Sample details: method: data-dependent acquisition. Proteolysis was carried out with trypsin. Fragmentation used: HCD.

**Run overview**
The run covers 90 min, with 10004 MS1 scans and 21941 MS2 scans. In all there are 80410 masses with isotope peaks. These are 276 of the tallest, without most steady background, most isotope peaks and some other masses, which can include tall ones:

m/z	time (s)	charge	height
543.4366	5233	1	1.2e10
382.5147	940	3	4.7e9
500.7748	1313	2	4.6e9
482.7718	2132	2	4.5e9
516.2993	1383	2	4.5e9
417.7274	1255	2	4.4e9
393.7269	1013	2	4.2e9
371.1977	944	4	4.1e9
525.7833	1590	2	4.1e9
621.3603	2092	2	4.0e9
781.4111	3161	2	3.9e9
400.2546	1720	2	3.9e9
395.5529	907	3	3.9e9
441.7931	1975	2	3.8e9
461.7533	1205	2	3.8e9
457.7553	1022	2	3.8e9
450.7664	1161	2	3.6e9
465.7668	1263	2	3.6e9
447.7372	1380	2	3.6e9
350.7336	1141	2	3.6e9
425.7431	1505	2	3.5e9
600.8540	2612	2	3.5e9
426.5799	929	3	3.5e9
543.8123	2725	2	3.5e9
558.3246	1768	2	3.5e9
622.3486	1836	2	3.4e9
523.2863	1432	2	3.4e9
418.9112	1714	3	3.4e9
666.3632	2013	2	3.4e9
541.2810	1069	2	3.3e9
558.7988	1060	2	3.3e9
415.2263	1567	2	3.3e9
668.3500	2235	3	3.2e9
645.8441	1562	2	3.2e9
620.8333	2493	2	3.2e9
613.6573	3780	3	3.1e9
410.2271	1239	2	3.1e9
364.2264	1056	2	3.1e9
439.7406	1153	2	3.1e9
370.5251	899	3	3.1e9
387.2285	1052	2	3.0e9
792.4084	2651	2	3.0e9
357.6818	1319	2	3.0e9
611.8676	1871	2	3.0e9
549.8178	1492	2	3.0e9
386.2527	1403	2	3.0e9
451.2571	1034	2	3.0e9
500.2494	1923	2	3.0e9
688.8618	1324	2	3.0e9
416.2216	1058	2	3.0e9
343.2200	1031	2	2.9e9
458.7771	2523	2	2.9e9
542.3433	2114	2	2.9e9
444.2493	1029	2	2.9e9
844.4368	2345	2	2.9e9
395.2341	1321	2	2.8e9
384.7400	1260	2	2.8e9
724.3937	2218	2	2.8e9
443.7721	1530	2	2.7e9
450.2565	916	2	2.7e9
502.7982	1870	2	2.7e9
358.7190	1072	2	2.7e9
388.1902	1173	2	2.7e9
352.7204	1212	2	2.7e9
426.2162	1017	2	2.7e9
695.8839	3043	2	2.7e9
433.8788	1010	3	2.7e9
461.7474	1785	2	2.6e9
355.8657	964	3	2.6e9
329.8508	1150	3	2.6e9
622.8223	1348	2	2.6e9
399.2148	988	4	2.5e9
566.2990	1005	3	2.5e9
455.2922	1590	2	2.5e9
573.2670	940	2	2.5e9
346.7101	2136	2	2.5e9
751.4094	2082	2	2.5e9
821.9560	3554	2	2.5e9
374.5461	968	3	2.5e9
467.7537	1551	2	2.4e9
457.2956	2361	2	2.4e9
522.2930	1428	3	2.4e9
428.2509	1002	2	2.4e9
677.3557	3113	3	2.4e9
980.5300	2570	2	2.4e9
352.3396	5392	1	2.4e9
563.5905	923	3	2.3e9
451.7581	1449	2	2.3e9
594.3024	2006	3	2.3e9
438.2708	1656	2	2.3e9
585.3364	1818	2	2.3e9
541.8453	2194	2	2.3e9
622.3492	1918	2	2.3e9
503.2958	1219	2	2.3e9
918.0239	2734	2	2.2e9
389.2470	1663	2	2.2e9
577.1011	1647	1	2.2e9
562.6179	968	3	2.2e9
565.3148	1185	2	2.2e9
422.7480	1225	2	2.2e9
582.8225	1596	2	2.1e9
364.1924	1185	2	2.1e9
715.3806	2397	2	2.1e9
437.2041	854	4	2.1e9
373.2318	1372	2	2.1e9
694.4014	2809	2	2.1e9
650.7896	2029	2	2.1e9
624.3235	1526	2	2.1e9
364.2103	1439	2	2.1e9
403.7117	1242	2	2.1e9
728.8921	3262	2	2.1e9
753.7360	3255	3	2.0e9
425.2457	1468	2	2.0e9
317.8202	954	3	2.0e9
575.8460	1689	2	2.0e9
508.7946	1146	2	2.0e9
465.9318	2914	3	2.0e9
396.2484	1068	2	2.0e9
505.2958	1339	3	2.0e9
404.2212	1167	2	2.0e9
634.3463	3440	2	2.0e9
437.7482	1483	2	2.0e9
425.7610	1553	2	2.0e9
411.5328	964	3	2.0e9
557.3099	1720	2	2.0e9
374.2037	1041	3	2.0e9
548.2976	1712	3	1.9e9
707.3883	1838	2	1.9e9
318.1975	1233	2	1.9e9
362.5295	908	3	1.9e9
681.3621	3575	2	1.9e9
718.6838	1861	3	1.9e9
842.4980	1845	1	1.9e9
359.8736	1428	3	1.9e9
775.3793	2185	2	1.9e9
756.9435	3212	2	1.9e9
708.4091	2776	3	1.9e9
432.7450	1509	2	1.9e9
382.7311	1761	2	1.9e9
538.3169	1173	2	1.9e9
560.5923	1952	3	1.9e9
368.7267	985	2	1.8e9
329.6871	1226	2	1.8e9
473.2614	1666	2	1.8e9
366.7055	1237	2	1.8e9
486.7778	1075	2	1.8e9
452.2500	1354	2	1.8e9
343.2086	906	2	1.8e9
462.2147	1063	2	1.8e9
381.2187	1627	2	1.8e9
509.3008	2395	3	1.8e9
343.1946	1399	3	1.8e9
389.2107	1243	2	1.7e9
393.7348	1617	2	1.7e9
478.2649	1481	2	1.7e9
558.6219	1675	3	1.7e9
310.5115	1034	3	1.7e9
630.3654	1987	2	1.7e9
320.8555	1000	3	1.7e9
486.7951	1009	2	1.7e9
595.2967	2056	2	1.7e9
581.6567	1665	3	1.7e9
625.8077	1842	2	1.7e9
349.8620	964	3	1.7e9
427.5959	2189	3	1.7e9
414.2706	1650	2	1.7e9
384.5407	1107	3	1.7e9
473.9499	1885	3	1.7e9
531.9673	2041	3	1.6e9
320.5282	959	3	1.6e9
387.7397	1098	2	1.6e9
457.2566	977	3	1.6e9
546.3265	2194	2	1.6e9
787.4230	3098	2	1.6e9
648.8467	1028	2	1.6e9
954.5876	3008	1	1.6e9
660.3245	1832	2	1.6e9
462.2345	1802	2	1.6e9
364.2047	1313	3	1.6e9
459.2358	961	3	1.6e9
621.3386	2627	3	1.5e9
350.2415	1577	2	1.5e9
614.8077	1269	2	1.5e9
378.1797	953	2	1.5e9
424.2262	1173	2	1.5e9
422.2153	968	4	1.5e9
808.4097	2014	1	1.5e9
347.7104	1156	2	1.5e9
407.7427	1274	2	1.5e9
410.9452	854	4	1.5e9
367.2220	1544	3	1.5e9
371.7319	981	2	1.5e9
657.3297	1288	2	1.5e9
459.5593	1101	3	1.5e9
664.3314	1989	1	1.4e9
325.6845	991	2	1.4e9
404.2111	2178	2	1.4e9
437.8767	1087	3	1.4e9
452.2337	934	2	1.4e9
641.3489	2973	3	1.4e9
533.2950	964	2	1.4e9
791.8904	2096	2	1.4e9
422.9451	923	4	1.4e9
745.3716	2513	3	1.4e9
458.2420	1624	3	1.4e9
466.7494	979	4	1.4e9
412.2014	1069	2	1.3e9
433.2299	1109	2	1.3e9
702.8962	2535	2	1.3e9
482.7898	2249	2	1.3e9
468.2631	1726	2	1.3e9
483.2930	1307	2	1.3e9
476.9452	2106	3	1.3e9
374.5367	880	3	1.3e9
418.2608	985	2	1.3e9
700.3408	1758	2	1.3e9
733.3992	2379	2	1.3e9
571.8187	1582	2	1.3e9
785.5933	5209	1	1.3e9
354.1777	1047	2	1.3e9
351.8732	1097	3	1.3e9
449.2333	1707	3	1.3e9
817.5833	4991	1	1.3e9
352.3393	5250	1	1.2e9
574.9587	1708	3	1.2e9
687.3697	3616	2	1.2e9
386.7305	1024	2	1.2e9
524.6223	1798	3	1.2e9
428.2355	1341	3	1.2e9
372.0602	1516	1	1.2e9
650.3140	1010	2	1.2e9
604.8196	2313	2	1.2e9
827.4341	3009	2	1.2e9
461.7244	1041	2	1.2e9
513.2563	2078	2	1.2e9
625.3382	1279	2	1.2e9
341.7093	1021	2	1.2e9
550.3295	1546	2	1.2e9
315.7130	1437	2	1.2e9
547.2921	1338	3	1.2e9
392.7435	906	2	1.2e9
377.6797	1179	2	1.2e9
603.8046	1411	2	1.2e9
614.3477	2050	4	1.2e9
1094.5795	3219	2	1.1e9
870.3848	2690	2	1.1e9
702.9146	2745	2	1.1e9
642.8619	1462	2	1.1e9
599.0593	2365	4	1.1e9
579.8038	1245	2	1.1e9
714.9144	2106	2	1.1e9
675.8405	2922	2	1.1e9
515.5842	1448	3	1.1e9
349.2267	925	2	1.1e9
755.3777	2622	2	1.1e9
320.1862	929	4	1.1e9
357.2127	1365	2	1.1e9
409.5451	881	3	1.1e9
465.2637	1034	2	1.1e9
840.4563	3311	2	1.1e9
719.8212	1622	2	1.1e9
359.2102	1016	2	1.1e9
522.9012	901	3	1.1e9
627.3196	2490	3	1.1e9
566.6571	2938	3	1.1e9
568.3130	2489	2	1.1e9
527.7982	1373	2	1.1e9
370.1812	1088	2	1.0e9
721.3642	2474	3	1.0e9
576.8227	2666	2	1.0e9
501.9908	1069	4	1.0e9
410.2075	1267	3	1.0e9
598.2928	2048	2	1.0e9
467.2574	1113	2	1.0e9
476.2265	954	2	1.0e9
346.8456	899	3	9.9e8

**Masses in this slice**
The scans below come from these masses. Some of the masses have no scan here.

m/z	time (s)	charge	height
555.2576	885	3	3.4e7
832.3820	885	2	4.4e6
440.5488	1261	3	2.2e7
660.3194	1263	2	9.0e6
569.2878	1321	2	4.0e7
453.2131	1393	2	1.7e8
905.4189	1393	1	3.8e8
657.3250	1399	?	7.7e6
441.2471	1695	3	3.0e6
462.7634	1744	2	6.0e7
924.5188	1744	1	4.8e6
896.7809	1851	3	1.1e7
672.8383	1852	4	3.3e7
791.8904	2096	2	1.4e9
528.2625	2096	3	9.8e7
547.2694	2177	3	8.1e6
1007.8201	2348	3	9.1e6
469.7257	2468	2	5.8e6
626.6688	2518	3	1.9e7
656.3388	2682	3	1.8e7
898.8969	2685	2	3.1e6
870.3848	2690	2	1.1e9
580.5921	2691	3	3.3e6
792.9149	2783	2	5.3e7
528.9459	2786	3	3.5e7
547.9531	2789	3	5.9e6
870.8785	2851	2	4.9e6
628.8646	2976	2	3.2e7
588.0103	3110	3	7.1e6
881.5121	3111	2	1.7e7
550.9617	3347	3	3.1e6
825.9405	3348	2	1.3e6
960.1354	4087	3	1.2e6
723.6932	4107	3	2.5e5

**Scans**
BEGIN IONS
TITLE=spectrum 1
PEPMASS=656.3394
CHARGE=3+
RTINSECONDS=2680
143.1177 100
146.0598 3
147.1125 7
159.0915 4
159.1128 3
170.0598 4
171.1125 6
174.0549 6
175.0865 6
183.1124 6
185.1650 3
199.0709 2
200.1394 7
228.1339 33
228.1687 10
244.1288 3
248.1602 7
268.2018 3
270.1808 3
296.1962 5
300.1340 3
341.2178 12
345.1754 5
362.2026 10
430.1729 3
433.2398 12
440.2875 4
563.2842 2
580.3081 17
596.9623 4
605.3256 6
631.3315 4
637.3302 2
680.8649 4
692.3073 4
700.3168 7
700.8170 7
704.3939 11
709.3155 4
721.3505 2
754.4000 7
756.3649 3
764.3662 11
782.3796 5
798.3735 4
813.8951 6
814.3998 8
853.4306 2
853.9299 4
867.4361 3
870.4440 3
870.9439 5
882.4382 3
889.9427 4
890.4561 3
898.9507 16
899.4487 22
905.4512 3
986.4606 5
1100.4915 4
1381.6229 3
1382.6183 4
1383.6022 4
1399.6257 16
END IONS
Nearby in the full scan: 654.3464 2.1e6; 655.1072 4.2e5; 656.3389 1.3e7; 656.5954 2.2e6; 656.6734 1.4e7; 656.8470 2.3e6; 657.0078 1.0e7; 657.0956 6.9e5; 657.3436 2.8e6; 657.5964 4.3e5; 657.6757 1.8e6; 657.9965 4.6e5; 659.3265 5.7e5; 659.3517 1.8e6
First choice: [Carbamidomethyl]-IGLVSISDRASSGIYEDK (confidence 0.35)
Interpreted peaks: 143.1177 is a1, 147.1125 is y1, 171.1125 is b1, 200.1394 is a2, 228.1339 is b2, 244.1288 is y2-H2O, 270.1808 is int GLV, 341.2178 is b3, 345.1754 is int SSGI, 440.2875 is b4, 563.2842 is y10++, 764.3662 is y14++, 813.8951 is y15++, 814.3998 is y15++ 13C, 870.4440 is y16++, 870.9439 is y16++ 13C, 889.9427 is y17-H2O++, 898.9507 is y17++, 899.4487 is y17++ 13C

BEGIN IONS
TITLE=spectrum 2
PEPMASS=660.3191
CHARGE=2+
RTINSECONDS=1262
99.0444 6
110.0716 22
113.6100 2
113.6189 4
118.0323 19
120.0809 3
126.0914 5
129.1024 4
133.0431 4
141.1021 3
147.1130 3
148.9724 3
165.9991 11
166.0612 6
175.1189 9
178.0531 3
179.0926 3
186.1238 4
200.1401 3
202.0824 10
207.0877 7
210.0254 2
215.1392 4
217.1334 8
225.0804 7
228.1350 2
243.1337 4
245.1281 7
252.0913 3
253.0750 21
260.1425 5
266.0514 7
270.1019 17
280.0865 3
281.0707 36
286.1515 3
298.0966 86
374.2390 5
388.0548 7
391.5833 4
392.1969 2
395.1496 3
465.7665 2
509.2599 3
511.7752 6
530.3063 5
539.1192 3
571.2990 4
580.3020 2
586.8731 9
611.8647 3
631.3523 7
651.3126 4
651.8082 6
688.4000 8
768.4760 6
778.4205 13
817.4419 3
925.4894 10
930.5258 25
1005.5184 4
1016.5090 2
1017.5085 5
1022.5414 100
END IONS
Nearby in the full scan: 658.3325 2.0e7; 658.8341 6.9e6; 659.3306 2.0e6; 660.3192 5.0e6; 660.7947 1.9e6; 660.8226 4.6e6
First choice: C[Carbamidomethyl]HPFFTGK[Acetyl]QR (confidence 0.90)
Interpreted peaks: 110.0716 is imm(H), 120.0809 is imm(F), 126.0914 is imm(K(ac)-NH3), 133.0431 is a1, 175.1189 is y1, 200.1401 is int GK[Acetyl]-CO, 217.1334 is int PF-CO, 228.1350 is int GK[Acetyl], 245.1281 is int PF, 270.1019 is a2, 280.0865 is b2-H2O, 286.1515 is y2-NH3, 298.0966 is b2, 392.1969 is int PFF, 395.1496 is b3, 511.7752 is y8++, 530.3063 is y4, 571.2990 is y9-H2O++, 580.3020 is y9++, 631.3523 is y5, 651.3126 is precursor-H2O++, 651.8082 is precursor-NH3++, 778.4205 is y6, 925.4894 is y7, 1005.5184 is y8-NH3, 1022.5414 is y8

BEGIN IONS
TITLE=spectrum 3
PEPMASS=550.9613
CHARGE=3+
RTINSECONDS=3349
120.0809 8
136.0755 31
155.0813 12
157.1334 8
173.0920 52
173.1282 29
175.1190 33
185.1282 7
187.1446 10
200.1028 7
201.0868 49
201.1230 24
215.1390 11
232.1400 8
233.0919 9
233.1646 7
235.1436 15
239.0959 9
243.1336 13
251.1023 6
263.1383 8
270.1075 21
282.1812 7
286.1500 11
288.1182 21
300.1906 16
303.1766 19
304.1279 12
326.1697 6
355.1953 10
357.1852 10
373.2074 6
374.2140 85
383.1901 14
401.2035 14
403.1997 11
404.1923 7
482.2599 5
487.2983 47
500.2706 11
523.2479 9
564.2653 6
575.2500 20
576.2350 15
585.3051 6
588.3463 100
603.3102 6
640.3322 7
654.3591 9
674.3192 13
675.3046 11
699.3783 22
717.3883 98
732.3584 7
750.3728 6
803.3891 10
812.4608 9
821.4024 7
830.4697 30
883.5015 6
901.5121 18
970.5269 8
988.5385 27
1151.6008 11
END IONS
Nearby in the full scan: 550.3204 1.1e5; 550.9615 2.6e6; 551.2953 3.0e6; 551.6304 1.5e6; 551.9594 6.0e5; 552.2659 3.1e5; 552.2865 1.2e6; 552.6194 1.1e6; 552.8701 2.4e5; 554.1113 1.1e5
First choice: AESIVYSALETLAQR (confidence 0.99)
Interpreted peaks: 136.0755 is imm(Y), 157.1334 is int AL-CO, 173.0920 is a2, 173.1282 is int SI-CO, 175.1190 is y1, 185.1282 is int AL, 187.1446 is int TL-CO, 200.1028 is int AQ, 201.0868 is b2, 201.1230 is int SI, 215.1390 is int TL, 233.0919 is int YS-H2O, 235.1436 is int VY-CO, 243.1336 is int LE, 251.1023 is int YS, 263.1383 is int VY, 270.1075 is b3-H2O, 282.1812 is int SIV-H2O, 286.1500 is y2-NH3, 288.1182 is b3, 300.1906 is int SIV, 303.1766 is y2, 357.1852 is y3-NH3, 373.2074 is a4, 374.2140 is y3, 383.1901 is b4-H2O, 401.2035 is b4, 482.2599 is b5-H2O, 487.2983 is y4, 500.2706 is b5, 588.3463 is y5, 699.3783 is y6-H2O, 717.3883 is y6, 732.3584 is b7-H2O, 750.3728 is b7, 803.3891 is b8-H2O, 812.4608 is y7-H2O, 821.4024 is b8, 830.4697 is y7, 883.5015 is y8-H2O, 901.5121 is y8, 970.5269 is y9-H2O, 988.5385 is y9, 1151.6008 is y10

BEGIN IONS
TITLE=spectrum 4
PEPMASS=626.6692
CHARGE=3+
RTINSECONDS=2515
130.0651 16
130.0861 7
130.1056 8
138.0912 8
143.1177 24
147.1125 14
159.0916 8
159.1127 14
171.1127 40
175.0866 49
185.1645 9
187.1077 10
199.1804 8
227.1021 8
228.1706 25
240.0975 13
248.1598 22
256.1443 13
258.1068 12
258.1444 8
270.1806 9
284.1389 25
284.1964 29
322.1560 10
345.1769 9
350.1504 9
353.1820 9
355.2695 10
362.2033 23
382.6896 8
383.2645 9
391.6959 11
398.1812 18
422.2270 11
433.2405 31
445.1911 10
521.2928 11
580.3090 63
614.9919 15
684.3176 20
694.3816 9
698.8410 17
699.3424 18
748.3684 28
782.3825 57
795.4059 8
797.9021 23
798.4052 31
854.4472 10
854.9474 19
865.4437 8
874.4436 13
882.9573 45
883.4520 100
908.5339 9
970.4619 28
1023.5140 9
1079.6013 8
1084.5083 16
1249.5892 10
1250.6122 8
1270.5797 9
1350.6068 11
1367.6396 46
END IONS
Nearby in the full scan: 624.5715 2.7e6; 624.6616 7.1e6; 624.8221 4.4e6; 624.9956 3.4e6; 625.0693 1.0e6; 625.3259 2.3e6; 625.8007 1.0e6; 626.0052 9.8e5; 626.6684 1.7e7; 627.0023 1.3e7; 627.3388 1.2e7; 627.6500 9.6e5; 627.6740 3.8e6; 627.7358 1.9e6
First choice: LGIVKPWNSTWYANTK (confidence 0.99)
Interpreted peaks: 130.0861 is y1-NH3, 143.1177 is a2, 147.1125 is y1, 159.0916 is imm(W), 171.1127 is b2, 228.1706 is int VK, 248.1598 is y2, 256.1443 is int PW-CO, 270.1806 is int GIV, 284.1389 is int PW, 284.1964 is b3, 322.1560 is int WY-CO, 345.1769 is y3-NH3, 350.1504 is int WY, 355.2695 is a4, 362.2033 is y3, 382.6896 is y6-H2O++, 383.2645 is b4, 391.6959 is y6++, 398.1812 is int PWN, 433.2405 is y4, 684.3176 is y11++, 748.3684 is y12++, 782.3825 is y6, 797.9021 is y13++, 798.4052 is y13++ 13C, 854.4472 is y14++, 854.9474 is y14++ 13C, 874.4436 is y15-NH3++, 882.9573 is y15++, 908.5339 is b8, 970.4619 is y8, 1084.5083 is y9, 1270.5797 is y10, 1350.6068 is y11-NH3, 1367.6396 is y11

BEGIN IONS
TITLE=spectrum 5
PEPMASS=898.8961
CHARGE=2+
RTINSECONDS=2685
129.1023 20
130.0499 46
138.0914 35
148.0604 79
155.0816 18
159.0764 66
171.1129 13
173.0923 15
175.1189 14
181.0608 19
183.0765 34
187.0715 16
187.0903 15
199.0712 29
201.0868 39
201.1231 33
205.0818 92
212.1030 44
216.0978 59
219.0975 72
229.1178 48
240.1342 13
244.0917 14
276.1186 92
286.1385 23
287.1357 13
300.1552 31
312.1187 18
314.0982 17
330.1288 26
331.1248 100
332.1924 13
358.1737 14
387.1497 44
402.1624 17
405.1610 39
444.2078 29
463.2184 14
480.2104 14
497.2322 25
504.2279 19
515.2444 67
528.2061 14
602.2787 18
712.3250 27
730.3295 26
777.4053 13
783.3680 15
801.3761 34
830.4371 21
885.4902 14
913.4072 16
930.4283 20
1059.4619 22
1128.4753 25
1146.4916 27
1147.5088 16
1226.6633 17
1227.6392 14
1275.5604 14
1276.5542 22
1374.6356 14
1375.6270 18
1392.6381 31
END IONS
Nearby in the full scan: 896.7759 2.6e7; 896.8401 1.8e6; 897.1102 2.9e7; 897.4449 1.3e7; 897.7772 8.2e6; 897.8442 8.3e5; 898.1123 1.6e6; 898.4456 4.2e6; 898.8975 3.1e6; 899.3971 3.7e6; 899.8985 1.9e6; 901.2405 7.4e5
First choice: SQDLASQAEESFVE[Carbamidomethyl]AE (confidence 0.65); SQDLASQAEESFVEAE[Carbamidomethyl] (confidence 0.10)
The doubt is over which residue is modified.
Interpreted peaks (top candidate): 130.0499 is y1-H2O, 148.0604 is y1, 159.0764 is int AS, 199.0712 is b2-NH3, 201.0868 is y2-H2O, 201.1231 is int DL-CO, 216.0978 is b2, 219.0975 is y2, 229.1178 is int DL, 244.0917 is int QD, 286.1385 is int VE[Carbamidomethyl], 287.1357 is int ASQ, 300.1552 is int DLA, 312.1187 is int AEE-H2O, 314.0982 is b3-NH3, 330.1288 is int AEE, 331.1248 is b3, 358.1737 is int ASQA, 387.1497 is y3-H2O, 405.1610 is y3, 444.2078 is b4, 463.2184 is int ESFV, 497.2322 is b5-H2O, 504.2279 is y4, 515.2444 is b5, 602.2787 is b6, 712.3250 is b7-H2O, 730.3295 is b7, 783.3680 is b8-H2O, 801.3761 is b8, 930.4283 is b9, 1059.4619 is b10, 1128.4753 is b11-H2O, 1146.4916 is b11, 1275.5604 is b12-H2O, 1276.5542 is b12-H2O 13C, 1392.6381 is b13

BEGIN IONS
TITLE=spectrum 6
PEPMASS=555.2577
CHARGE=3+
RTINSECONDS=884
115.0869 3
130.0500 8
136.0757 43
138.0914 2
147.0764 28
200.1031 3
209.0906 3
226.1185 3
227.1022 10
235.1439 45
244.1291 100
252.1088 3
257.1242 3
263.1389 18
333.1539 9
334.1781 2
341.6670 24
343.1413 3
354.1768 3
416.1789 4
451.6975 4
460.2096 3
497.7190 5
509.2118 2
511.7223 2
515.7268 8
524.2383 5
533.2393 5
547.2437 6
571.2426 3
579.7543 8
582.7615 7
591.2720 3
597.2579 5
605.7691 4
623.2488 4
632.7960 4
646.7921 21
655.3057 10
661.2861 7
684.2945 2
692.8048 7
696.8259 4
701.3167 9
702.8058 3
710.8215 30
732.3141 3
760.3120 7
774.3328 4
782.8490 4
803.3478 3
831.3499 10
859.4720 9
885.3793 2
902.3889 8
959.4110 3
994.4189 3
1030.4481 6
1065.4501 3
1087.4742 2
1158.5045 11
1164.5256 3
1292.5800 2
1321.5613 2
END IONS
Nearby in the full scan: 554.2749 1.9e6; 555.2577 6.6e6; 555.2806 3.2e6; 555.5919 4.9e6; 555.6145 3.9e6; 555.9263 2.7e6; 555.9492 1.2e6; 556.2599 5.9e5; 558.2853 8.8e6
First choice: VYAGNEHNHAAQQPQ (confidence 0.99)
Interpreted peaks: 130.0500 is y1-NH3, 136.0757 is imm(Y), 147.0764 is y1, 200.1031 is int AQ, 226.1185 is y2-H2O, 227.1022 is y2-NH3, 235.1439 is a2, 244.1291 is y2, 252.1088 is int HN, 257.1242 is int QQ, 263.1389 is b2, 334.1781 is b3, 354.1768 is y3-H2O, 511.7223 is b9++, 547.2437 is b10++, 582.7615 is b11++, 646.7921 is b12++, 692.8048 is y13-NH3++, 701.3167 is y13++, 710.8215 is b13++, 774.3328 is y14-NH3++, 782.8490 is y14++, 885.3793 is b8, 1164.5256 is b11, 1292.5800 is b12

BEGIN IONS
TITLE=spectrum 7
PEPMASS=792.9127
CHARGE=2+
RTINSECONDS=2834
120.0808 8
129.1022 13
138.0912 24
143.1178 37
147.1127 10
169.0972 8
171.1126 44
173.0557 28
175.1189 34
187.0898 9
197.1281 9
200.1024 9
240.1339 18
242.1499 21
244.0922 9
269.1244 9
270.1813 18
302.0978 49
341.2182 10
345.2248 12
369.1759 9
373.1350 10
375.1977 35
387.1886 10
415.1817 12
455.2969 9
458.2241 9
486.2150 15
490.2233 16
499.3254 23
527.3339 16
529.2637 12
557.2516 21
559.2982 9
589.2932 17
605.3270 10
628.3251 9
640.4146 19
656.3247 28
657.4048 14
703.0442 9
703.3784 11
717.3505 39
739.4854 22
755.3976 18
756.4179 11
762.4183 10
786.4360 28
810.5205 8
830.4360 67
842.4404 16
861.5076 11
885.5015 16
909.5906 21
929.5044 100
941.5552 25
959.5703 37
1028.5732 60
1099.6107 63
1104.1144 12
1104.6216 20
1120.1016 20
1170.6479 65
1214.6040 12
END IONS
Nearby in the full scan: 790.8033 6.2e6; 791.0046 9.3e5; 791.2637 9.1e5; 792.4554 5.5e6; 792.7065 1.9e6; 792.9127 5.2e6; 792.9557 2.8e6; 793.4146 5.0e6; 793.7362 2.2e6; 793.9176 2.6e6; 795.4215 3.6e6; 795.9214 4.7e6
First choice: GDEIAAVVLQVDAER (confidence 0.99)
Interpreted peaks: 143.1178 is int AV-CO, 171.1126 is int AV, 173.0557 is b2, 175.1189 is y1, 242.1499 is int LQ, 270.1813 is int AVV, 302.0978 is b3, 341.2182 is int VLQ, 375.1977 is y3, 387.1886 is a4, 415.1817 is b4, 458.2241 is a5, 486.2150 is b5, 490.2233 is y4, 529.2637 is a6, 557.2516 is b6, 589.2932 is y5, 628.3251 is a7, 656.3247 is b7, 717.3505 is y6, 755.3976 is b8, 830.4360 is y7, 929.5044 is y8, 1028.5732 is y9, 1099.6107 is y10, 1170.6479 is y11

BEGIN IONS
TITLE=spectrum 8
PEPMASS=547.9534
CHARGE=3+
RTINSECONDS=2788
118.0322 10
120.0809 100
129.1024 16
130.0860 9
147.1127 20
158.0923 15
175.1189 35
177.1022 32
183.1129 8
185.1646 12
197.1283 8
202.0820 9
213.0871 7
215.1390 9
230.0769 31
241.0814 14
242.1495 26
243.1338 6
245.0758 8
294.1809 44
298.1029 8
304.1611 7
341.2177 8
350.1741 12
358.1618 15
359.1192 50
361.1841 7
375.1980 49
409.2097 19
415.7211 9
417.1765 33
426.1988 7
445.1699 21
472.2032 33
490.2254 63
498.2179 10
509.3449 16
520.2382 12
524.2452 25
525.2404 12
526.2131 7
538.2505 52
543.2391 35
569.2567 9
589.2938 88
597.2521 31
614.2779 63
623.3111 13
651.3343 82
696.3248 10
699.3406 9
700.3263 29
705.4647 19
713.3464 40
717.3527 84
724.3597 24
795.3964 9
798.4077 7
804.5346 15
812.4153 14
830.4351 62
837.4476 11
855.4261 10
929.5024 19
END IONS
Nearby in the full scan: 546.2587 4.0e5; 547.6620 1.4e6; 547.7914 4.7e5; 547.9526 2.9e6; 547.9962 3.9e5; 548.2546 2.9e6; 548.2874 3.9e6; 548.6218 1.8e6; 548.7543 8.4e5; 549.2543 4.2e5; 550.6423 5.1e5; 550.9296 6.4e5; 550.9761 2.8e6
First choice: [Carbamidomethyl]-GDEIAAVVLQVDAER (confidence 0.40); GD[Carbamidomethyl]EIAAVVLQVDAER (confidence 0.30)
The doubt is over which residue is modified.
Interpreted peaks (top candidate): 158.0923 is y1-NH3, 175.1189 is y1, 202.0820 is a2, 215.1390 is int EI-CO, 230.0769 is b2, 242.1495 is int LQ, 243.1338 is int EI, 245.0758 is int DE, 304.1611 is y2, 341.2177 is int VLQ, 350.1741 is y6-H2O++, 358.1618 is int DEI, 359.1192 is b3, 375.1980 is y3, 415.7211 is y7++, 472.2032 is b4, 490.2254 is y4, 543.2391 is b5, 589.2938 is y5, 614.2779 is b6, 699.3406 is y6-H2O, 700.3263 is y6-NH3, 713.3464 is b7, 717.3527 is y6, 812.4153 is b8, 830.4351 is y7, 929.5024 is y8

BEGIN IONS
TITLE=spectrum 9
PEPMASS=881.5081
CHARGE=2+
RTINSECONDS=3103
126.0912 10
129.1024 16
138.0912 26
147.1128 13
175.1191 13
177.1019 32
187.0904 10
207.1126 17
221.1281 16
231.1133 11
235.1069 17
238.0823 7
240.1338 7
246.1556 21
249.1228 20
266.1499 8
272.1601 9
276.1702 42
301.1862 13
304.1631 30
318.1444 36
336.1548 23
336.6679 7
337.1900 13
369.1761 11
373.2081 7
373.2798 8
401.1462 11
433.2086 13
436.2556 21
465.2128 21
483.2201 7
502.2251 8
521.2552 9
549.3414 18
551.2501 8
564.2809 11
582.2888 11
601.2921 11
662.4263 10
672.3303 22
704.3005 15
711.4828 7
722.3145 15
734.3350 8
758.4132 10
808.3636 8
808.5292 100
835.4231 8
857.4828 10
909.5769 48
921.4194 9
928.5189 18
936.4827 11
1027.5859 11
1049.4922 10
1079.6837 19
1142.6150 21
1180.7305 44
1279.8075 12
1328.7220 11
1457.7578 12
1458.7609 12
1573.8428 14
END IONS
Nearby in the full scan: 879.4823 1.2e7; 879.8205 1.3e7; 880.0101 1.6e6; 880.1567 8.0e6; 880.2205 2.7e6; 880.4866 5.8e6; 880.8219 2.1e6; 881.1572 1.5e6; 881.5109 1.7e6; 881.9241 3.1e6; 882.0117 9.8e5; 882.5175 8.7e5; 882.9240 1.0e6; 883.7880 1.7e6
First choice: SFTFVTK[Acetyl]TPPAAVLLK (confidence 0.90)
Interpreted peaks: 126.0912 is imm(K(ac)-NH3), 129.1024 is y1-H2O, 147.1128 is y1, 207.1126 is a2, 235.1069 is b2, 240.1338 is int PAA, 266.1499 is int PPA, 318.1444 is b3-H2O, 336.1548 is b3, 373.2081 is int TK[Acetyl]T, 373.2798 is y3, 436.2556 is int PPAAV, 465.2128 is b4-H2O, 483.2201 is b4, 549.3414 is int PPAAVL, 564.2809 is b5-H2O, 582.2888 is b5, 711.4828 is y7, 808.5292 is y8, 835.4231 is b7-H2O, 909.5769 is y9, 936.4827 is b8-H2O, 1079.6837 is y10, 1180.7305 is y11, 1279.8075 is y12

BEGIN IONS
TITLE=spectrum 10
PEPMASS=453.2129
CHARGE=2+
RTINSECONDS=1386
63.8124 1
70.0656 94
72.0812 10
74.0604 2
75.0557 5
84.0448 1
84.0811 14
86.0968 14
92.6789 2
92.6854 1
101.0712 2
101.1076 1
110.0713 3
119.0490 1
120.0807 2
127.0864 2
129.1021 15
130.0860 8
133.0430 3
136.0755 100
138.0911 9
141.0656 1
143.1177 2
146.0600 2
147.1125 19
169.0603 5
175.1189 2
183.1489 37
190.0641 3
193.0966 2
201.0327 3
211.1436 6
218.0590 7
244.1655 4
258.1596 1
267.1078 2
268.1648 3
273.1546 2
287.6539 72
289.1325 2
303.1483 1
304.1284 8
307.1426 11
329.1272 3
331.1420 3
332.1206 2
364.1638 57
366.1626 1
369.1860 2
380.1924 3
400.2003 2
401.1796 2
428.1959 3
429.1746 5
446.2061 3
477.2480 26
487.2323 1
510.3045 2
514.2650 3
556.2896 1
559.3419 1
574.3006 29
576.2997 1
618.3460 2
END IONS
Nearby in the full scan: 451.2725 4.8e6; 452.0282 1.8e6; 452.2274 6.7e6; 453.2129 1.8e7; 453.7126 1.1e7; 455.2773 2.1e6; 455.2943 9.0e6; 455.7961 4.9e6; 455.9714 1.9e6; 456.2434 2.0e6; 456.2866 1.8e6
First choice: [Gln->pyro-Glu]-QGYPIGC[Carbamidomethyl]K (confidence 0.99)
Interpreted peaks: 70.0656 is imm(P), 84.0448 is a1, 84.0811 is imm(K-NH3), 86.0968 is imm(L/I), 101.0712 is imm(Q), 101.1076 is imm(K), 129.1021 is y1-H2O, 130.0860 is y1-NH3, 133.0430 is imm(C(cam)), 136.0755 is imm(Y), 141.0656 is a2, 147.1125 is y1, 169.0603 is b2, 183.1489 is int PI-CO, 190.0641 is int GC[Carbamidomethyl]-CO, 211.1436 is int PI, 218.0590 is int GC[Carbamidomethyl], 268.1648 is int PIG, 287.6539 is y5++, 289.1325 is y2-H2O, 304.1284 is a3, 307.1426 is y2, 331.1420 is int IGC[Carbamidomethyl], 332.1206 is b3, 364.1638 is y3, 369.1860 is y6++, 401.1796 is a4, 428.1959 is int PIGC[Carbamidomethyl], 429.1746 is b4, 477.2480 is y4, 574.3006 is y5

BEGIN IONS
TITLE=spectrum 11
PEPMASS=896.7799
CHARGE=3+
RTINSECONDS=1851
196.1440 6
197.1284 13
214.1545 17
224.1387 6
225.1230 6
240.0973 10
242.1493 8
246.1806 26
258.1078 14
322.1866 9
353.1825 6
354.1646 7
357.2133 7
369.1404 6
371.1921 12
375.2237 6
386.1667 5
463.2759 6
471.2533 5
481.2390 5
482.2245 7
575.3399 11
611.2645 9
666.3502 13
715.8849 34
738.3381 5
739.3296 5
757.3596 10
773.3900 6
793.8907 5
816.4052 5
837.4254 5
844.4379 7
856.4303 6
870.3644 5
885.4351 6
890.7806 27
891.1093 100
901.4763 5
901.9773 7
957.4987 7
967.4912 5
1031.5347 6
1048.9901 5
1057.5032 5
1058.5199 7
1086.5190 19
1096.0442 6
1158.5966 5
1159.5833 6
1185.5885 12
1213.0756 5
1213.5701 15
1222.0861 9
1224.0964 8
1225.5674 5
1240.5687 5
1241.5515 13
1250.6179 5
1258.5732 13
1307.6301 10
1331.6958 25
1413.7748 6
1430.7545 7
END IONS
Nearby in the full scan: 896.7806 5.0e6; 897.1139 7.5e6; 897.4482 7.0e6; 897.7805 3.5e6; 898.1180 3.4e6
First choice: QLEQEQMKQDVPSFRPGDTVEVK (confidence 0.99)
Interpreted peaks: 197.1284 is int VP, 214.1545 is a2, 224.1387 is b2-H2O, 225.1230 is b2-NH3, 240.0973 is int EQ-H2O, 242.1493 is b2, 246.1806 is y2, 258.1078 is int EQ, 353.1825 is b3-H2O, 354.1646 is b3-NH3, 357.2133 is y3-H2O, 371.1921 is b3, 375.2237 is y3, 386.1667 is int QEQ, 471.2533 is int KQDV, 481.2390 is b4-H2O, 482.2245 is b4-NH3, 575.3399 is y5, 611.2645 is b5-NH3, 666.3502 is y12++, 715.8849 is y13++, 738.3381 is b6-H2O, 739.3296 is b6-NH3, 773.3900 is y20+++, 816.4052 is y21+++, 837.4254 is y15++, 844.4379 is y8, 870.3644 is b7-NH3, 890.7806 is precursor-H2O+++, 891.1093 is precursor-NH3+++, 901.4763 is y16++, 901.9773 is y16++ 13C, 1048.9901 is b18-NH3++, 1057.5032 is b18++, 1159.5833 is y20++, 1213.0756 is b21-H2O++, 1213.5701 is b21-NH3++, 1222.0861 is b21++, 1224.0964 is y21++, 1240.5687 is b10-H2O, 1241.5515 is b10-NH3, 1258.5732 is b10, 1331.6958 is y12, 1430.7545 is y13

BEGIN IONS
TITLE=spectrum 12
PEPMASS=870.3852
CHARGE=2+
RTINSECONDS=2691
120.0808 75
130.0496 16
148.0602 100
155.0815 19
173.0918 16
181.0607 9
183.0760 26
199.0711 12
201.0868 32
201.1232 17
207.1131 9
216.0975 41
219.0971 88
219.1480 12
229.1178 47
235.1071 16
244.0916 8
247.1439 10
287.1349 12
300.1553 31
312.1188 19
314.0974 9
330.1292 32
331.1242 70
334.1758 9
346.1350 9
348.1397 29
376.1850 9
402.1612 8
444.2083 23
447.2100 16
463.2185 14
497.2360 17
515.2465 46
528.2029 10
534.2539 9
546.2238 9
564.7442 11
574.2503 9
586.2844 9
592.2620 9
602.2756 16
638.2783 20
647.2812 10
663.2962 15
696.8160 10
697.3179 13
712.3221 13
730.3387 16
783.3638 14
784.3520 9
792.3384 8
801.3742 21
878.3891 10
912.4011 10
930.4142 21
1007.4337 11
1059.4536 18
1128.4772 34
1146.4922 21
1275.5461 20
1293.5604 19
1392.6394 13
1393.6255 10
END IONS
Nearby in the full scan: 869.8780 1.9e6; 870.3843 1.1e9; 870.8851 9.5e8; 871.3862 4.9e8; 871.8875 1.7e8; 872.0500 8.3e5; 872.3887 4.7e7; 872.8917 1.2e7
First choice: SQDLASQAEESFVEAE (confidence 0.99)
Interpreted peaks: 120.0808 is imm(F), 130.0496 is y1-H2O, 148.0602 is y1, 199.0711 is b2-NH3, 201.0868 is y2-H2O, 201.1232 is int DL-CO, 207.1131 is int SF-CO, 216.0975 is b2, 219.0971 is y2, 219.1480 is int FV-CO, 229.1178 is int DL, 235.1071 is int SF, 244.0916 is int QD, 247.1439 is int FV, 287.1349 is int ASQ, 300.1553 is int DLA, 314.0974 is b3-NH3, 330.1292 is y3-H2O, 331.1242 is b3, 334.1758 is int SFV, 348.1397 is y3, 376.1850 is int FVE, 444.2083 is b4, 447.2100 is y4, 463.2185 is int ESFV, 497.2360 is b5-H2O, 515.2465 is b5, 602.2756 is b6, 663.2962 is y6-H2O, 712.3221 is b7-H2O, 730.3387 is b7, 783.3638 is b8-H2O, 784.3520 is b8-NH3, 792.3384 is y7-H2O, 801.3742 is b8, 912.4011 is b9-H2O, 930.4142 is b9, 1059.4536 is b10, 1128.4772 is b11-H2O, 1146.4922 is b11, 1275.5461 is b12-H2O, 1293.5604 is b12, 1392.6394 is b13

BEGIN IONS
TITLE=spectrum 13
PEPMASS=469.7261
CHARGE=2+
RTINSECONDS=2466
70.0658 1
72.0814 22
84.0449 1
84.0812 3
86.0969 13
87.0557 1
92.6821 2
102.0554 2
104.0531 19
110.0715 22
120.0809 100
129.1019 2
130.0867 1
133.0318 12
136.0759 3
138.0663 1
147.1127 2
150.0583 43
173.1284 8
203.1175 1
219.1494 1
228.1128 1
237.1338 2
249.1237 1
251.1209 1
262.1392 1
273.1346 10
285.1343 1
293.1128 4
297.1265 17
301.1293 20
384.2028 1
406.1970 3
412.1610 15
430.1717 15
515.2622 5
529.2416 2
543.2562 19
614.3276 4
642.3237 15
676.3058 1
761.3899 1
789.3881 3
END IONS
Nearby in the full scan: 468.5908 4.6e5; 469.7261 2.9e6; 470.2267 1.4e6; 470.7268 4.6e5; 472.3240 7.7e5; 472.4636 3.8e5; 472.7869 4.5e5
First choice: HYEIVFM (confidence 0.95)
Interpreted peaks: 72.0814 is imm(V), 84.0449 is imm(E-H2O), 86.0969 is imm(L/I), 102.0554 is imm(E), 104.0531 is imm(M), 110.0715 is imm(H), 120.0809 is imm(F), 136.0759 is imm(Y), 150.0583 is y1, 273.1346 is a2, 293.1128 is int YE, 297.1265 is y2, 301.1293 is b2, 406.1970 is int YEI, 412.1610 is b3-H2O, 430.1717 is b3, 515.2622 is a4, 543.2562 is b4, 614.3276 is a5, 642.3237 is b5, 789.3881 is b6

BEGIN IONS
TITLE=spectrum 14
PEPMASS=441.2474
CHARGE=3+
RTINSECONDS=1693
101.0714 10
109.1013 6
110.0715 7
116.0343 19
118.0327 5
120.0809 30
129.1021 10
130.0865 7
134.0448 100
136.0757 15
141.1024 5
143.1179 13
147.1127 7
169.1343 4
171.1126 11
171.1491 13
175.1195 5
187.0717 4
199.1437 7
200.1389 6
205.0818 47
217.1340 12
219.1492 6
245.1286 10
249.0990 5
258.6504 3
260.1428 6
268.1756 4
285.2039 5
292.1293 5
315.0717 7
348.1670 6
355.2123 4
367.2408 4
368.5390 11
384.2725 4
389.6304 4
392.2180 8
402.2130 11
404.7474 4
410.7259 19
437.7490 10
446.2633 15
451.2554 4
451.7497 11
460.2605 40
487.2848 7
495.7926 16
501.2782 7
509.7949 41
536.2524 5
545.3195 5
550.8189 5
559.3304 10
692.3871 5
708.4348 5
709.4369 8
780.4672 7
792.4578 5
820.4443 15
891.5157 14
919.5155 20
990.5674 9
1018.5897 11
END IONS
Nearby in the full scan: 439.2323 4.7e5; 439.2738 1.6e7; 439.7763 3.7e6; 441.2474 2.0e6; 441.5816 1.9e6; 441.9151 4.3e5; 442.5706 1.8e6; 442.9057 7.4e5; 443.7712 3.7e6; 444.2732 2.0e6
First choice: KRPFYQVVVAD (confidence 0.99)
Interpreted peaks: 101.0714 is imm(Q), 116.0343 is y1-H2O, 120.0809 is imm(F), 134.0448 is y1, 136.0757 is imm(Y), 143.1179 is int VA-CO, 171.1126 is int VA, 171.1491 is int VV-CO, 187.0717 is y2-H2O, 199.1437 is int VV, 205.0818 is y2, 217.1340 is int PF-CO, 245.1286 is int PF, 268.1756 is b2-NH3, 285.2039 is b2, 292.1293 is int YQ, 402.2130 is b6-NH3++, 410.7259 is b6++, 451.2554 is b7-H2O++, 451.7497 is b7-NH3++, 460.2605 is b7++, 501.2782 is b8-NH3++, 509.7949 is b8++, 536.2524 is int PFYQ, 550.8189 is b9-NH3++, 559.3304 is b9++, 692.3871 is b5, 820.4443 is b6, 891.5157 is a7, 919.5155 is b7, 1018.5897 is b8

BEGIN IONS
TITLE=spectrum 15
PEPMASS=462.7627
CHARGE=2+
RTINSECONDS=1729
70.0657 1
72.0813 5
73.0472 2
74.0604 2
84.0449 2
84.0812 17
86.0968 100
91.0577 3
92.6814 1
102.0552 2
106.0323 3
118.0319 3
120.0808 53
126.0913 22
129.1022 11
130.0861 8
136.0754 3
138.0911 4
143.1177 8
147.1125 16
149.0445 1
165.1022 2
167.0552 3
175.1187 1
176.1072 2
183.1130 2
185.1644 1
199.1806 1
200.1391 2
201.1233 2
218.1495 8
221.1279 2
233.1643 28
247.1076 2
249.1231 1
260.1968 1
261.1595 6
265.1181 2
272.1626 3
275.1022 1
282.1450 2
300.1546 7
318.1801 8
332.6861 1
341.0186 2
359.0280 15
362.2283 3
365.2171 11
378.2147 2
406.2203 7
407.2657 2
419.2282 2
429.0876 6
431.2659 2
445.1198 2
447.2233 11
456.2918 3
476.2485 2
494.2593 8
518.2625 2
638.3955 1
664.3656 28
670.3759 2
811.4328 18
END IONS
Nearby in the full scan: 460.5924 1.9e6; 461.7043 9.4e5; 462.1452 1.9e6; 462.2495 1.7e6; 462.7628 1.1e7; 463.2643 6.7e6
First choice: LFK[Acetyl]EFAK (confidence 0.90)
Interpreted peaks: 84.0449 is imm(E-H2O), 84.0812 is imm(K-NH3), 86.0968 is imm(L/I), 102.0552 is imm(E), 120.0808 is imm(F), 126.0913 is imm(K(ac)-NH3), 129.1022 is y1-H2O, 130.0861 is y1-NH3, 143.1177 is imm(K(ac)), 147.1125 is y1, 200.1391 is y2-H2O, 201.1233 is y2-NH3, 218.1495 is y2, 233.1643 is a2, 261.1595 is b2, 282.1450 is int K[Acetyl]E-H2O, 300.1546 is int K[Acetyl]E, 318.1801 is int FK[Acetyl], 332.6861 is y5++, 365.2171 is y3, 406.2203 is y6++, 431.2659 is b3, 447.2233 is int FK[Acetyl]E, 476.2485 is y4-H2O, 494.2593 is y4, 518.2625 is int K[Acetyl]EFA, 664.3656 is y5, 811.4328 is y6

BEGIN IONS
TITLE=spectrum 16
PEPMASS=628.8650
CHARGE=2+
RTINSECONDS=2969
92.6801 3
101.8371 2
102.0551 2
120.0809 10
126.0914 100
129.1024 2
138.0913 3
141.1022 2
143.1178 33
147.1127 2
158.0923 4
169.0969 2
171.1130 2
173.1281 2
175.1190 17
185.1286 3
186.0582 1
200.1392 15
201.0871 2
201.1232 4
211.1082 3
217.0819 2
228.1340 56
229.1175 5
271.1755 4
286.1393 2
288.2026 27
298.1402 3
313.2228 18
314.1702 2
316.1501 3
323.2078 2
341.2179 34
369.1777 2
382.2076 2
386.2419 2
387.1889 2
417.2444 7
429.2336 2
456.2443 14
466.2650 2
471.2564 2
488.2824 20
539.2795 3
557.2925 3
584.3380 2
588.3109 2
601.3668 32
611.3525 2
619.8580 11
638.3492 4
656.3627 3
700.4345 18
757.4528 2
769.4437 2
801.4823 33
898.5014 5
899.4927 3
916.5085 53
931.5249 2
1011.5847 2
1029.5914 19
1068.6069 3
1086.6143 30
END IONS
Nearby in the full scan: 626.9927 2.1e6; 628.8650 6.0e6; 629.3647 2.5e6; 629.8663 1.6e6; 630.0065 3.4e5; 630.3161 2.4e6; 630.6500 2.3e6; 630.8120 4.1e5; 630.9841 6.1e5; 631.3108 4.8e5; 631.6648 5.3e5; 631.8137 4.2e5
First choice: K[Acetyl]GIDTVLAELR (confidence 0.85)
Interpreted peaks: 102.0551 is imm(E), 126.0914 is imm(K(ac)-NH3), 143.1178 is a1, 158.0923 is y1-NH3, 171.1130 is int GI, 173.1281 is int TV-CO, 175.1190 is y1, 185.1286 is int LA, 200.1392 is a2, 201.0871 is int AE, 201.1232 is int TV, 211.1082 is b2-NH3, 217.0819 is int DT, 228.1340 is b2, 229.1175 is int ID, 271.1755 is y2-NH3, 286.1393 is int GID, 288.2026 is y2, 298.1402 is int DTV-H2O, 313.2228 is a3, 314.1702 is int LAE, 316.1501 is int DTV, 323.2078 is b3-H2O, 341.2179 is b3, 387.1889 is int GIDT, 417.2444 is y3, 429.2336 is int IDTV, 456.2443 is b4, 471.2564 is y4-NH3, 488.2824 is y4, 539.2795 is b5-H2O, 557.2925 is b5, 584.3380 is y5-NH3, 601.3668 is y5, 619.8580 is precursor-H2O++, 638.3492 is b6-H2O, 656.3627 is b6, 700.4345 is y6, 769.4437 is b7, 801.4823 is y7, 898.5014 is y8-H2O, 916.5085 is y8, 1011.5847 is y9-H2O, 1029.5914 is y9, 1068.6069 is y10-H2O, 1086.6143 is y10

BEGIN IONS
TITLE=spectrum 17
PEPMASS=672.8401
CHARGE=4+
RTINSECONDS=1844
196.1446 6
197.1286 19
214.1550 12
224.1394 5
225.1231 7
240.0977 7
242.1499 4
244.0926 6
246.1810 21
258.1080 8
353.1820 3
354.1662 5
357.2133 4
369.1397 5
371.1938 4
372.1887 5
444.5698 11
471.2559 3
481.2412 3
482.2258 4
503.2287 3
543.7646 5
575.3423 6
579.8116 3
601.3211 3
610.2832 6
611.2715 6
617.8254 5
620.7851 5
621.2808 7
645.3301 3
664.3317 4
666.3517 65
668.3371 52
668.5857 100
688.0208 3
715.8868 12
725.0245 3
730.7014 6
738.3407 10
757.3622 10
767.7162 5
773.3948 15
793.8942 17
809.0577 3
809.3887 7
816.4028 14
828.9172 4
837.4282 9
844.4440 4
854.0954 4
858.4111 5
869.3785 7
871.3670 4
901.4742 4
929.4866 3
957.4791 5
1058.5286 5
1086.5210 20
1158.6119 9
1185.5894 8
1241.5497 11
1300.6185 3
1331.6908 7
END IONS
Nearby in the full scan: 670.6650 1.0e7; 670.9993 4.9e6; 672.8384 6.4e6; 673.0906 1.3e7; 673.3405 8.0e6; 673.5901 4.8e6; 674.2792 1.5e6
The same neutral mass as scan 11, in a different charge state and at about the same time. Shared peaks include scan 11's y5, y8, y12, y12++, y13++, y15++, y16++ and y21+++.
First choice: QLEQEQMKQDVPSFRPGDTVEVK (confidence 0.99)
Interpreted peaks: 197.1286 is int VP, 214.1550 is a2, 224.1394 is b2-H2O, 225.1231 is b2-NH3, 240.0977 is int EQ-H2O, 242.1499 is b2, 244.0926 is int QD, 246.1810 is y2, 258.1080 is int EQ, 353.1820 is b3-H2O, 354.1662 is b3-NH3, 357.2133 is y3-H2O, 371.1938 is b3, 372.1887 is int KQD, 444.5698 is y12+++, 471.2559 is int KQDV, 481.2412 is b4-H2O, 482.2258 is b4-NH3, 503.2287 is int MKQD, 575.3423 is y5, 601.3211 is y16+++, 610.2832 is b5-H2O, 611.2715 is b5-NH3, 617.8254 is y11++, 620.7851 is b10-H2O++, 621.2808 is b10-NH3++, 666.3517 is y12++, 668.3371 is precursor-H2O++++, 668.5857 is precursor-NH3++++, 715.8868 is y13++, 730.7014 is y19+++, 738.3407 is b6-H2O, 773.3948 is y14++, 816.4028 is y21+++, 828.9172 is y15-NH3++, 837.4282 is y15++, 844.4440 is y8, 854.0954 is y22+++, 869.3785 is b7-H2O, 901.4742 is y16++, 1241.5497 is b10-NH3, 1331.6908 is y12

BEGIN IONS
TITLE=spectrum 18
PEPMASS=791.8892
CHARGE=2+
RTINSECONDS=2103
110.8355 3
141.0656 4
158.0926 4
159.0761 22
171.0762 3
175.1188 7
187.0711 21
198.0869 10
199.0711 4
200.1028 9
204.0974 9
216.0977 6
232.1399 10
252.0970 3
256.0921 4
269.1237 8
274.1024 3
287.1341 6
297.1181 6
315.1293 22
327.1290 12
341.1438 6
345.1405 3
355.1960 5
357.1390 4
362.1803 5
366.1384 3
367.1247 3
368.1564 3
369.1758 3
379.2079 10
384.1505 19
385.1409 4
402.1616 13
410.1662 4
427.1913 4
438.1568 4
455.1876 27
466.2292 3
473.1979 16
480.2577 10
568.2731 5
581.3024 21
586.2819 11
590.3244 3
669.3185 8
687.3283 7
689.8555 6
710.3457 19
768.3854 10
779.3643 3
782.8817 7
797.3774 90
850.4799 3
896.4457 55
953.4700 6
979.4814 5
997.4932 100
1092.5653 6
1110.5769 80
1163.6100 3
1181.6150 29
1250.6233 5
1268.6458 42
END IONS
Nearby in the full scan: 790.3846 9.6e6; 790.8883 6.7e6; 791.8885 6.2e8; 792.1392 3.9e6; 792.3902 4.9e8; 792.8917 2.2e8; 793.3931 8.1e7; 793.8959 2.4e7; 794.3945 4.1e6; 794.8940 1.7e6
First choice: DAQSALTVSETTFGR (confidence 0.99)
Interpreted peaks: 158.0926 is y1-NH3, 159.0761 is a2, 175.1188 is y1, 187.0711 is b2, 198.0869 is int QS-H2O, 200.1028 is int AQ, 216.0977 is int QS, 232.1399 is y2, 287.1341 is a3, 297.1181 is b3-H2O, 315.1293 is b3, 362.1803 is y3-NH3, 379.2079 is y3, 384.1505 is b4-H2O, 402.1616 is b4, 455.1876 is b5-H2O, 473.1979 is b5, 480.2577 is y4, 568.2731 is b6-H2O, 581.3024 is y5, 586.2819 is b6, 669.3185 is b7-H2O, 687.3283 is b7, 689.8555 is y13-H2O++, 710.3457 is y6, 768.3854 is b8-H2O, 779.3643 is y7-H2O, 782.8817 is precursor-H2O++, 797.3774 is y7, 896.4457 is y8, 979.4814 is y9-H2O, 997.4932 is y9, 1092.5653 is y10-H2O, 1110.5769 is y10, 1163.6100 is y11-H2O, 1181.6150 is y11, 1268.6458 is y12

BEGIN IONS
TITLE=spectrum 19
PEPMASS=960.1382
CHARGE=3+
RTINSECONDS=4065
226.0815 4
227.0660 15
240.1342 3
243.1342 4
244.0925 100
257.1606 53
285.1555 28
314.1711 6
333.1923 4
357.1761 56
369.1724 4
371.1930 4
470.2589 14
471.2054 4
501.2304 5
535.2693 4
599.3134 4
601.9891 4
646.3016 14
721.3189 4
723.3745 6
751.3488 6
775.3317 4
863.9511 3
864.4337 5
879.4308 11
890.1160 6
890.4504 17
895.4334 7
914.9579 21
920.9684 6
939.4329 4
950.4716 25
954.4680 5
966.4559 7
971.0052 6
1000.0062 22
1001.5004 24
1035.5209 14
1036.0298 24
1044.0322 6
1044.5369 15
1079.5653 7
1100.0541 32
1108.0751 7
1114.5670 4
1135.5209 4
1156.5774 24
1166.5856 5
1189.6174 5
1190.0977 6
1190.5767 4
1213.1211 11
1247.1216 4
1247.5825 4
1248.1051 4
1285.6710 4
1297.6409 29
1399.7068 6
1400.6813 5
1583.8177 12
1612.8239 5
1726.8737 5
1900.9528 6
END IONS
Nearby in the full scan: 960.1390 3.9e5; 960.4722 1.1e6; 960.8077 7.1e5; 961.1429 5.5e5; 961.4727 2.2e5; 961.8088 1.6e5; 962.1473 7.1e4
First choice: [Carbamidomethyl]-NLTDYGAFVDLGGVDGLLHITDMAWK (confidence 0.65)
Interpreted peaks: 257.1606 is a2, 285.1555 is b2, 333.1923 is y2, 369.1724 is b3-NH3, 501.2304 is b4, 535.2693 is y4, 721.3189 is b6, 751.3488 is y6, 775.3317 is b7-NH3, 864.4337 is y7, 920.9684 is y17++, 939.4329 is b8, 954.4680 is precursor-NH3+++, 1001.5004 is y8, 1035.5209 is y19-NH3++, 1036.0298 is y19-NH3++ 13C, 1044.0322 is y19++, 1079.5653 is y20++, 1108.0751 is y21++, 1114.5670 is y9, 1135.5209 is b10-H2O, 1189.6174 is y22++, 1247.1216 is y23++, 1297.6409 is y24++, 1399.7068 is y12, 1612.8239 is y15

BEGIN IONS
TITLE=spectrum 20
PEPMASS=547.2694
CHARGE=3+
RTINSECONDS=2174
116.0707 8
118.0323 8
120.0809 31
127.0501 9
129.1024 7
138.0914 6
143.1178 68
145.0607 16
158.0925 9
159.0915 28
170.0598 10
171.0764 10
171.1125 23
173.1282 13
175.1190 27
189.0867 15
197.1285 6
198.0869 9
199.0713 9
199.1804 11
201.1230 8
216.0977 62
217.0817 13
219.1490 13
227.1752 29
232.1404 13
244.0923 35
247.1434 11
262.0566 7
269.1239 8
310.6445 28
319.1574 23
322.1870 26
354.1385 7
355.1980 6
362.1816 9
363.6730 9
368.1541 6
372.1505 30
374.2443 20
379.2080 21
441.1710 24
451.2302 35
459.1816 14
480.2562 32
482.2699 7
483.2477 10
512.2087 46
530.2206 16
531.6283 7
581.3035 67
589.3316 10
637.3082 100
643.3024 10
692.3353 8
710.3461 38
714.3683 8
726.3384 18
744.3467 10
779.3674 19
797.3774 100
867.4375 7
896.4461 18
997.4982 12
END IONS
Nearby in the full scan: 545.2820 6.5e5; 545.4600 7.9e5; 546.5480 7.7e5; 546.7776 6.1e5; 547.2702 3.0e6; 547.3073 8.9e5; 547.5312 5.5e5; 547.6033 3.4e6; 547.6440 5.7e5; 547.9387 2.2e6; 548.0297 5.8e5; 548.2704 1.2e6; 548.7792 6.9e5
Against scan 18, the neutral mass is about 57.02 Da heavier. The peaks in common include that scan's y2, y3, y4, y5, y6, y7, y8 and y9. Shifted by that mass: scan 18's b2 to 244.0923, b3 to 372.1505, b4 to 459.1816, b5 to 530.2206, b6 to 643.3024.
First choice: [Carbamidomethyl]-DAQSALTVSETTFGR (confidence 0.60); D[Carbamidomethyl]AQSALTVSETTFGR (confidence 0.10)
The doubt is over which residue is modified.
Interpreted peaks (top candidate): 120.0809 is imm(F), 145.0607 is a1, 158.0925 is y1-NH3, 173.1282 is int TV-CO, 175.1190 is y1, 189.0867 is int SE-CO, 199.0713 is int SE-H2O, 201.1230 is int TV, 216.0977 is a2, 217.0817 is int SE, 232.1404 is y2, 244.0923 is b2, 354.1385 is b3-H2O, 362.1816 is y3-NH3, 372.1505 is b3, 379.2080 is y3, 441.1710 is b4-H2O, 459.1816 is b4, 480.2562 is y4, 512.2087 is b5-H2O, 530.2206 is b5, 581.3035 is y5, 643.3024 is b6, 692.3353 is y6-H2O, 710.3461 is y6, 726.3384 is b7-H2O, 744.3467 is b7, 779.3674 is y7-H2O, 797.3774 is y7, 896.4461 is y8, 997.4982 is y9

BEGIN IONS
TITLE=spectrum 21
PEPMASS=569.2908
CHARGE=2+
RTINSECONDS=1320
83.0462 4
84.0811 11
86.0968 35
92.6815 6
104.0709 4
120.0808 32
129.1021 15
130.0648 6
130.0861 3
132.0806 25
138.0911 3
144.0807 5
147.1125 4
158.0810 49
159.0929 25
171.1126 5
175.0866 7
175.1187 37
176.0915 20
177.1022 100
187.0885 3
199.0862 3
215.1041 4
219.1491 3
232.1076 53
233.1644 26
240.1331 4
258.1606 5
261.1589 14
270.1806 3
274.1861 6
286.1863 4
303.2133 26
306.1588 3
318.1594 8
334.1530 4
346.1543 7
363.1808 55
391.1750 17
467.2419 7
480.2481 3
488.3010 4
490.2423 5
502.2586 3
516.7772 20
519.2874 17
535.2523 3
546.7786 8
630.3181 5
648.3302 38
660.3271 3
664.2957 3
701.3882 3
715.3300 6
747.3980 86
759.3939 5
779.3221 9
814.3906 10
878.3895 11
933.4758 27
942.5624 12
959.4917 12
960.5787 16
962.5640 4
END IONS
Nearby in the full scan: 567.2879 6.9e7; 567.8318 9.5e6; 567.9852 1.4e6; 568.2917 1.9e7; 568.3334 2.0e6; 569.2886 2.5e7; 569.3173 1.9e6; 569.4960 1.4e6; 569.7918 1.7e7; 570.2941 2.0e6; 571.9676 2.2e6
First choice: [Carbamidomethyl]-FWVESEKR (confidence 0.90)
Interpreted peaks: 84.0811 is imm(K-NH3), 120.0808 is imm(F), 159.0929 is imm(W), 175.1187 is y1, 177.1022 is a1, 286.1863 is y2-NH3, 303.2133 is y2, 363.1808 is a2, 391.1750 is b2, 467.2419 is y7++, 490.2423 is b3, 502.2586 is y4-NH3, 519.2874 is y4, 630.3181 is y5-H2O, 648.3302 is y5, 747.3980 is y6, 933.4758 is y7

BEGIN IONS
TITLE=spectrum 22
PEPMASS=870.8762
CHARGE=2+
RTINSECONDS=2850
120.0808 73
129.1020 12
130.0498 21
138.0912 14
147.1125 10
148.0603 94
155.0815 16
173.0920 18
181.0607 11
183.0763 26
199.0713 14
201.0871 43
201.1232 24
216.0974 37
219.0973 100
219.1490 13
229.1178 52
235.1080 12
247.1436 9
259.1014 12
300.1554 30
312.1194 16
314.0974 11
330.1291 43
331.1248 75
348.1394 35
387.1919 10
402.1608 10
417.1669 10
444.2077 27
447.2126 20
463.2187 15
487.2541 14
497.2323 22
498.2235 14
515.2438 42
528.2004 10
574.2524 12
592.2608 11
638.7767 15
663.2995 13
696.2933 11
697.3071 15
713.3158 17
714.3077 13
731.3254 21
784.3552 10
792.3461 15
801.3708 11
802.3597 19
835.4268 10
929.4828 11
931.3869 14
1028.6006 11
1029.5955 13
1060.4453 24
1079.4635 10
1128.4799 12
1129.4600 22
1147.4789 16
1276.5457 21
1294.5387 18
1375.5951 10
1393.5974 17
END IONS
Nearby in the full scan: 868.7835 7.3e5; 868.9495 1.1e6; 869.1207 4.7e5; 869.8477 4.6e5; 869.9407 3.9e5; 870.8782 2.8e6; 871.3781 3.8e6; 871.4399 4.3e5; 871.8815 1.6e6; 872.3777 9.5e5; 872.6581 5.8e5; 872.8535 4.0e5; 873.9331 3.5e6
Relative to scan 12, this peptide measures about 0.98 Da heavier. Shared peaks include that scan's b2, b3, b4, b5, y1, y2, y3 and y4. Shifted by that mass: scan 12's b7 to 731.3254, b8 to 802.3597, b9 to 931.3869, b10 to 1060.4453, b11 to 1147.4789.
First choice: SQDLASQ[Deamidated]AEESFVEAE (confidence 0.98)
Interpreted peaks: 120.0808 is imm(F), 130.0498 is y1-H2O, 148.0603 is y1, 199.0713 is b2-NH3, 201.0871 is y2-H2O, 201.1232 is int DL-CO, 216.0974 is b2, 219.0973 is y2, 219.1490 is int FV-CO, 229.1178 is int DL, 235.1080 is int SF, 247.1436 is int FV, 300.1554 is int DLA, 314.0974 is b3-NH3, 330.1291 is y3-H2O, 331.1248 is b3, 348.1394 is y3, 444.2077 is b4, 447.2126 is y4, 463.2187 is int ESFV, 487.2541 is a5, 497.2323 is b5-H2O, 498.2235 is b5-NH3, 515.2438 is b5, 663.2995 is y6-H2O, 713.3158 is b7-H2O, 714.3077 is b7-NH3, 731.3254 is b7, 784.3552 is b8-H2O, 792.3461 is y7-H2O, 802.3597 is b8, 931.3869 is b9, 1060.4453 is b10, 1129.4600 is b11-H2O, 1147.4789 is b11, 1276.5457 is b12-H2O, 1294.5387 is b12, 1375.5951 is b13-H2O, 1393.5974 is b13

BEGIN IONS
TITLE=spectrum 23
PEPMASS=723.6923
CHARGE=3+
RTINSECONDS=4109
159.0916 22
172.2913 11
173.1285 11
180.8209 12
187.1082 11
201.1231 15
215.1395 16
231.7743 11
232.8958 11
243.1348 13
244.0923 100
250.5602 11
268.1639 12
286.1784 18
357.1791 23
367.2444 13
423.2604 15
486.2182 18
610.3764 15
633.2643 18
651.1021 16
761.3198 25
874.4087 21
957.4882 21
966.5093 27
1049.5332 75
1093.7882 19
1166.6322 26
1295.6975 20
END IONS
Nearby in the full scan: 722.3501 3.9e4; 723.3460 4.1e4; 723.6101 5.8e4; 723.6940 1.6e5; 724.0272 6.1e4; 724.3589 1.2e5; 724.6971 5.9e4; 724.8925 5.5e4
First choice: [Carbamidomethyl]-ADLEM[Oxidation]QIESLTEELAYLK (confidence 0.85)
Interpreted peaks: 173.1285 is int SL-CO, 201.1231 is int SL, 215.1395 is int LT, 243.1348 is int LE, 244.0923 is b2, 357.1791 is b3, 423.2604 is y3, 486.2182 is b4, 633.2643 is b5, 761.3198 is b6, 874.4087 is b7, 966.5093 is y8, 1166.6322 is y10, 1295.6975 is y11

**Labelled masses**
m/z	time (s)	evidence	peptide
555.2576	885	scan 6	VYAGNEHNHAAQQPQ
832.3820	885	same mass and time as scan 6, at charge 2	VYAGNEHNHAAQQPQ
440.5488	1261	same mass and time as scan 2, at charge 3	C[Carbamidomethyl]HPFFTGK[Acetyl]QR
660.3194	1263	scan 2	C[Carbamidomethyl]HPFFTGK[Acetyl]QR
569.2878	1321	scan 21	[Carbamidomethyl]-FWVESEKR
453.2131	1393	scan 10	[Gln->pyro-Glu]-QGYPIGC[Carbamidomethyl]K
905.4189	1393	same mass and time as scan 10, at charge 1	[Gln->pyro-Glu]-QGYPIGC[Carbamidomethyl]K
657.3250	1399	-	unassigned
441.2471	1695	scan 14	KRPFYQVVVAD
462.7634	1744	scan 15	LFK[Acetyl]EFAK
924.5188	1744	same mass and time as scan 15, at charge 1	LFK[Acetyl]EFAK
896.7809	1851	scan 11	QLEQEQMKQDVPSFRPGDTVEVK
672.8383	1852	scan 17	QLEQEQMKQDVPSFRPGDTVEVK
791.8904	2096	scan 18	DAQSALTVSETTFGR
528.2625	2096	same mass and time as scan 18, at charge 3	DAQSALTVSETTFGR
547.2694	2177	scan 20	[Carbamidomethyl]-DAQSALTVSETTFGR (uncertain)
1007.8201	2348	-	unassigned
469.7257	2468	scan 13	HYEIVFM
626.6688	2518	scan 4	LGIVKPWNSTWYANTK
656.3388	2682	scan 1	[Carbamidomethyl]-IGLVSISDRASSGIYEDK (only a guess)
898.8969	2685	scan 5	SQDLASQAEESFVE[Carbamidomethyl]AE (uncertain)
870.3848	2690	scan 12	SQDLASQAEESFVEAE
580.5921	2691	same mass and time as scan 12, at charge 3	SQDLASQAEESFVEAE
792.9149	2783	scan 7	GDEIAAVVLQVDAER
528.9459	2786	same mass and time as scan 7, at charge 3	GDEIAAVVLQVDAER
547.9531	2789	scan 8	[Carbamidomethyl]-GDEIAAVVLQVDAER (only a guess)
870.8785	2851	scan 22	SQDLASQ[Deamidated]AEESFVEAE
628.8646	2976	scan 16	K[Acetyl]GIDTVLAELR
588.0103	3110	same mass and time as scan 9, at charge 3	SFTFVTK[Acetyl]TPPAAVLLK
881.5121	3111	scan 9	SFTFVTK[Acetyl]TPPAAVLLK
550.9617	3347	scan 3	AESIVYSALETLAQR
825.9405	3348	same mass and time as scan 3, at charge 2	AESIVYSALETLAQR
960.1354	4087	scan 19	[Carbamidomethyl]-NLTDYGAFVDLGGVDGLLHITDMAWK (uncertain)
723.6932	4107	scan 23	[Carbamidomethyl]-ADLEM[Oxidation]QIESLTEELAYLK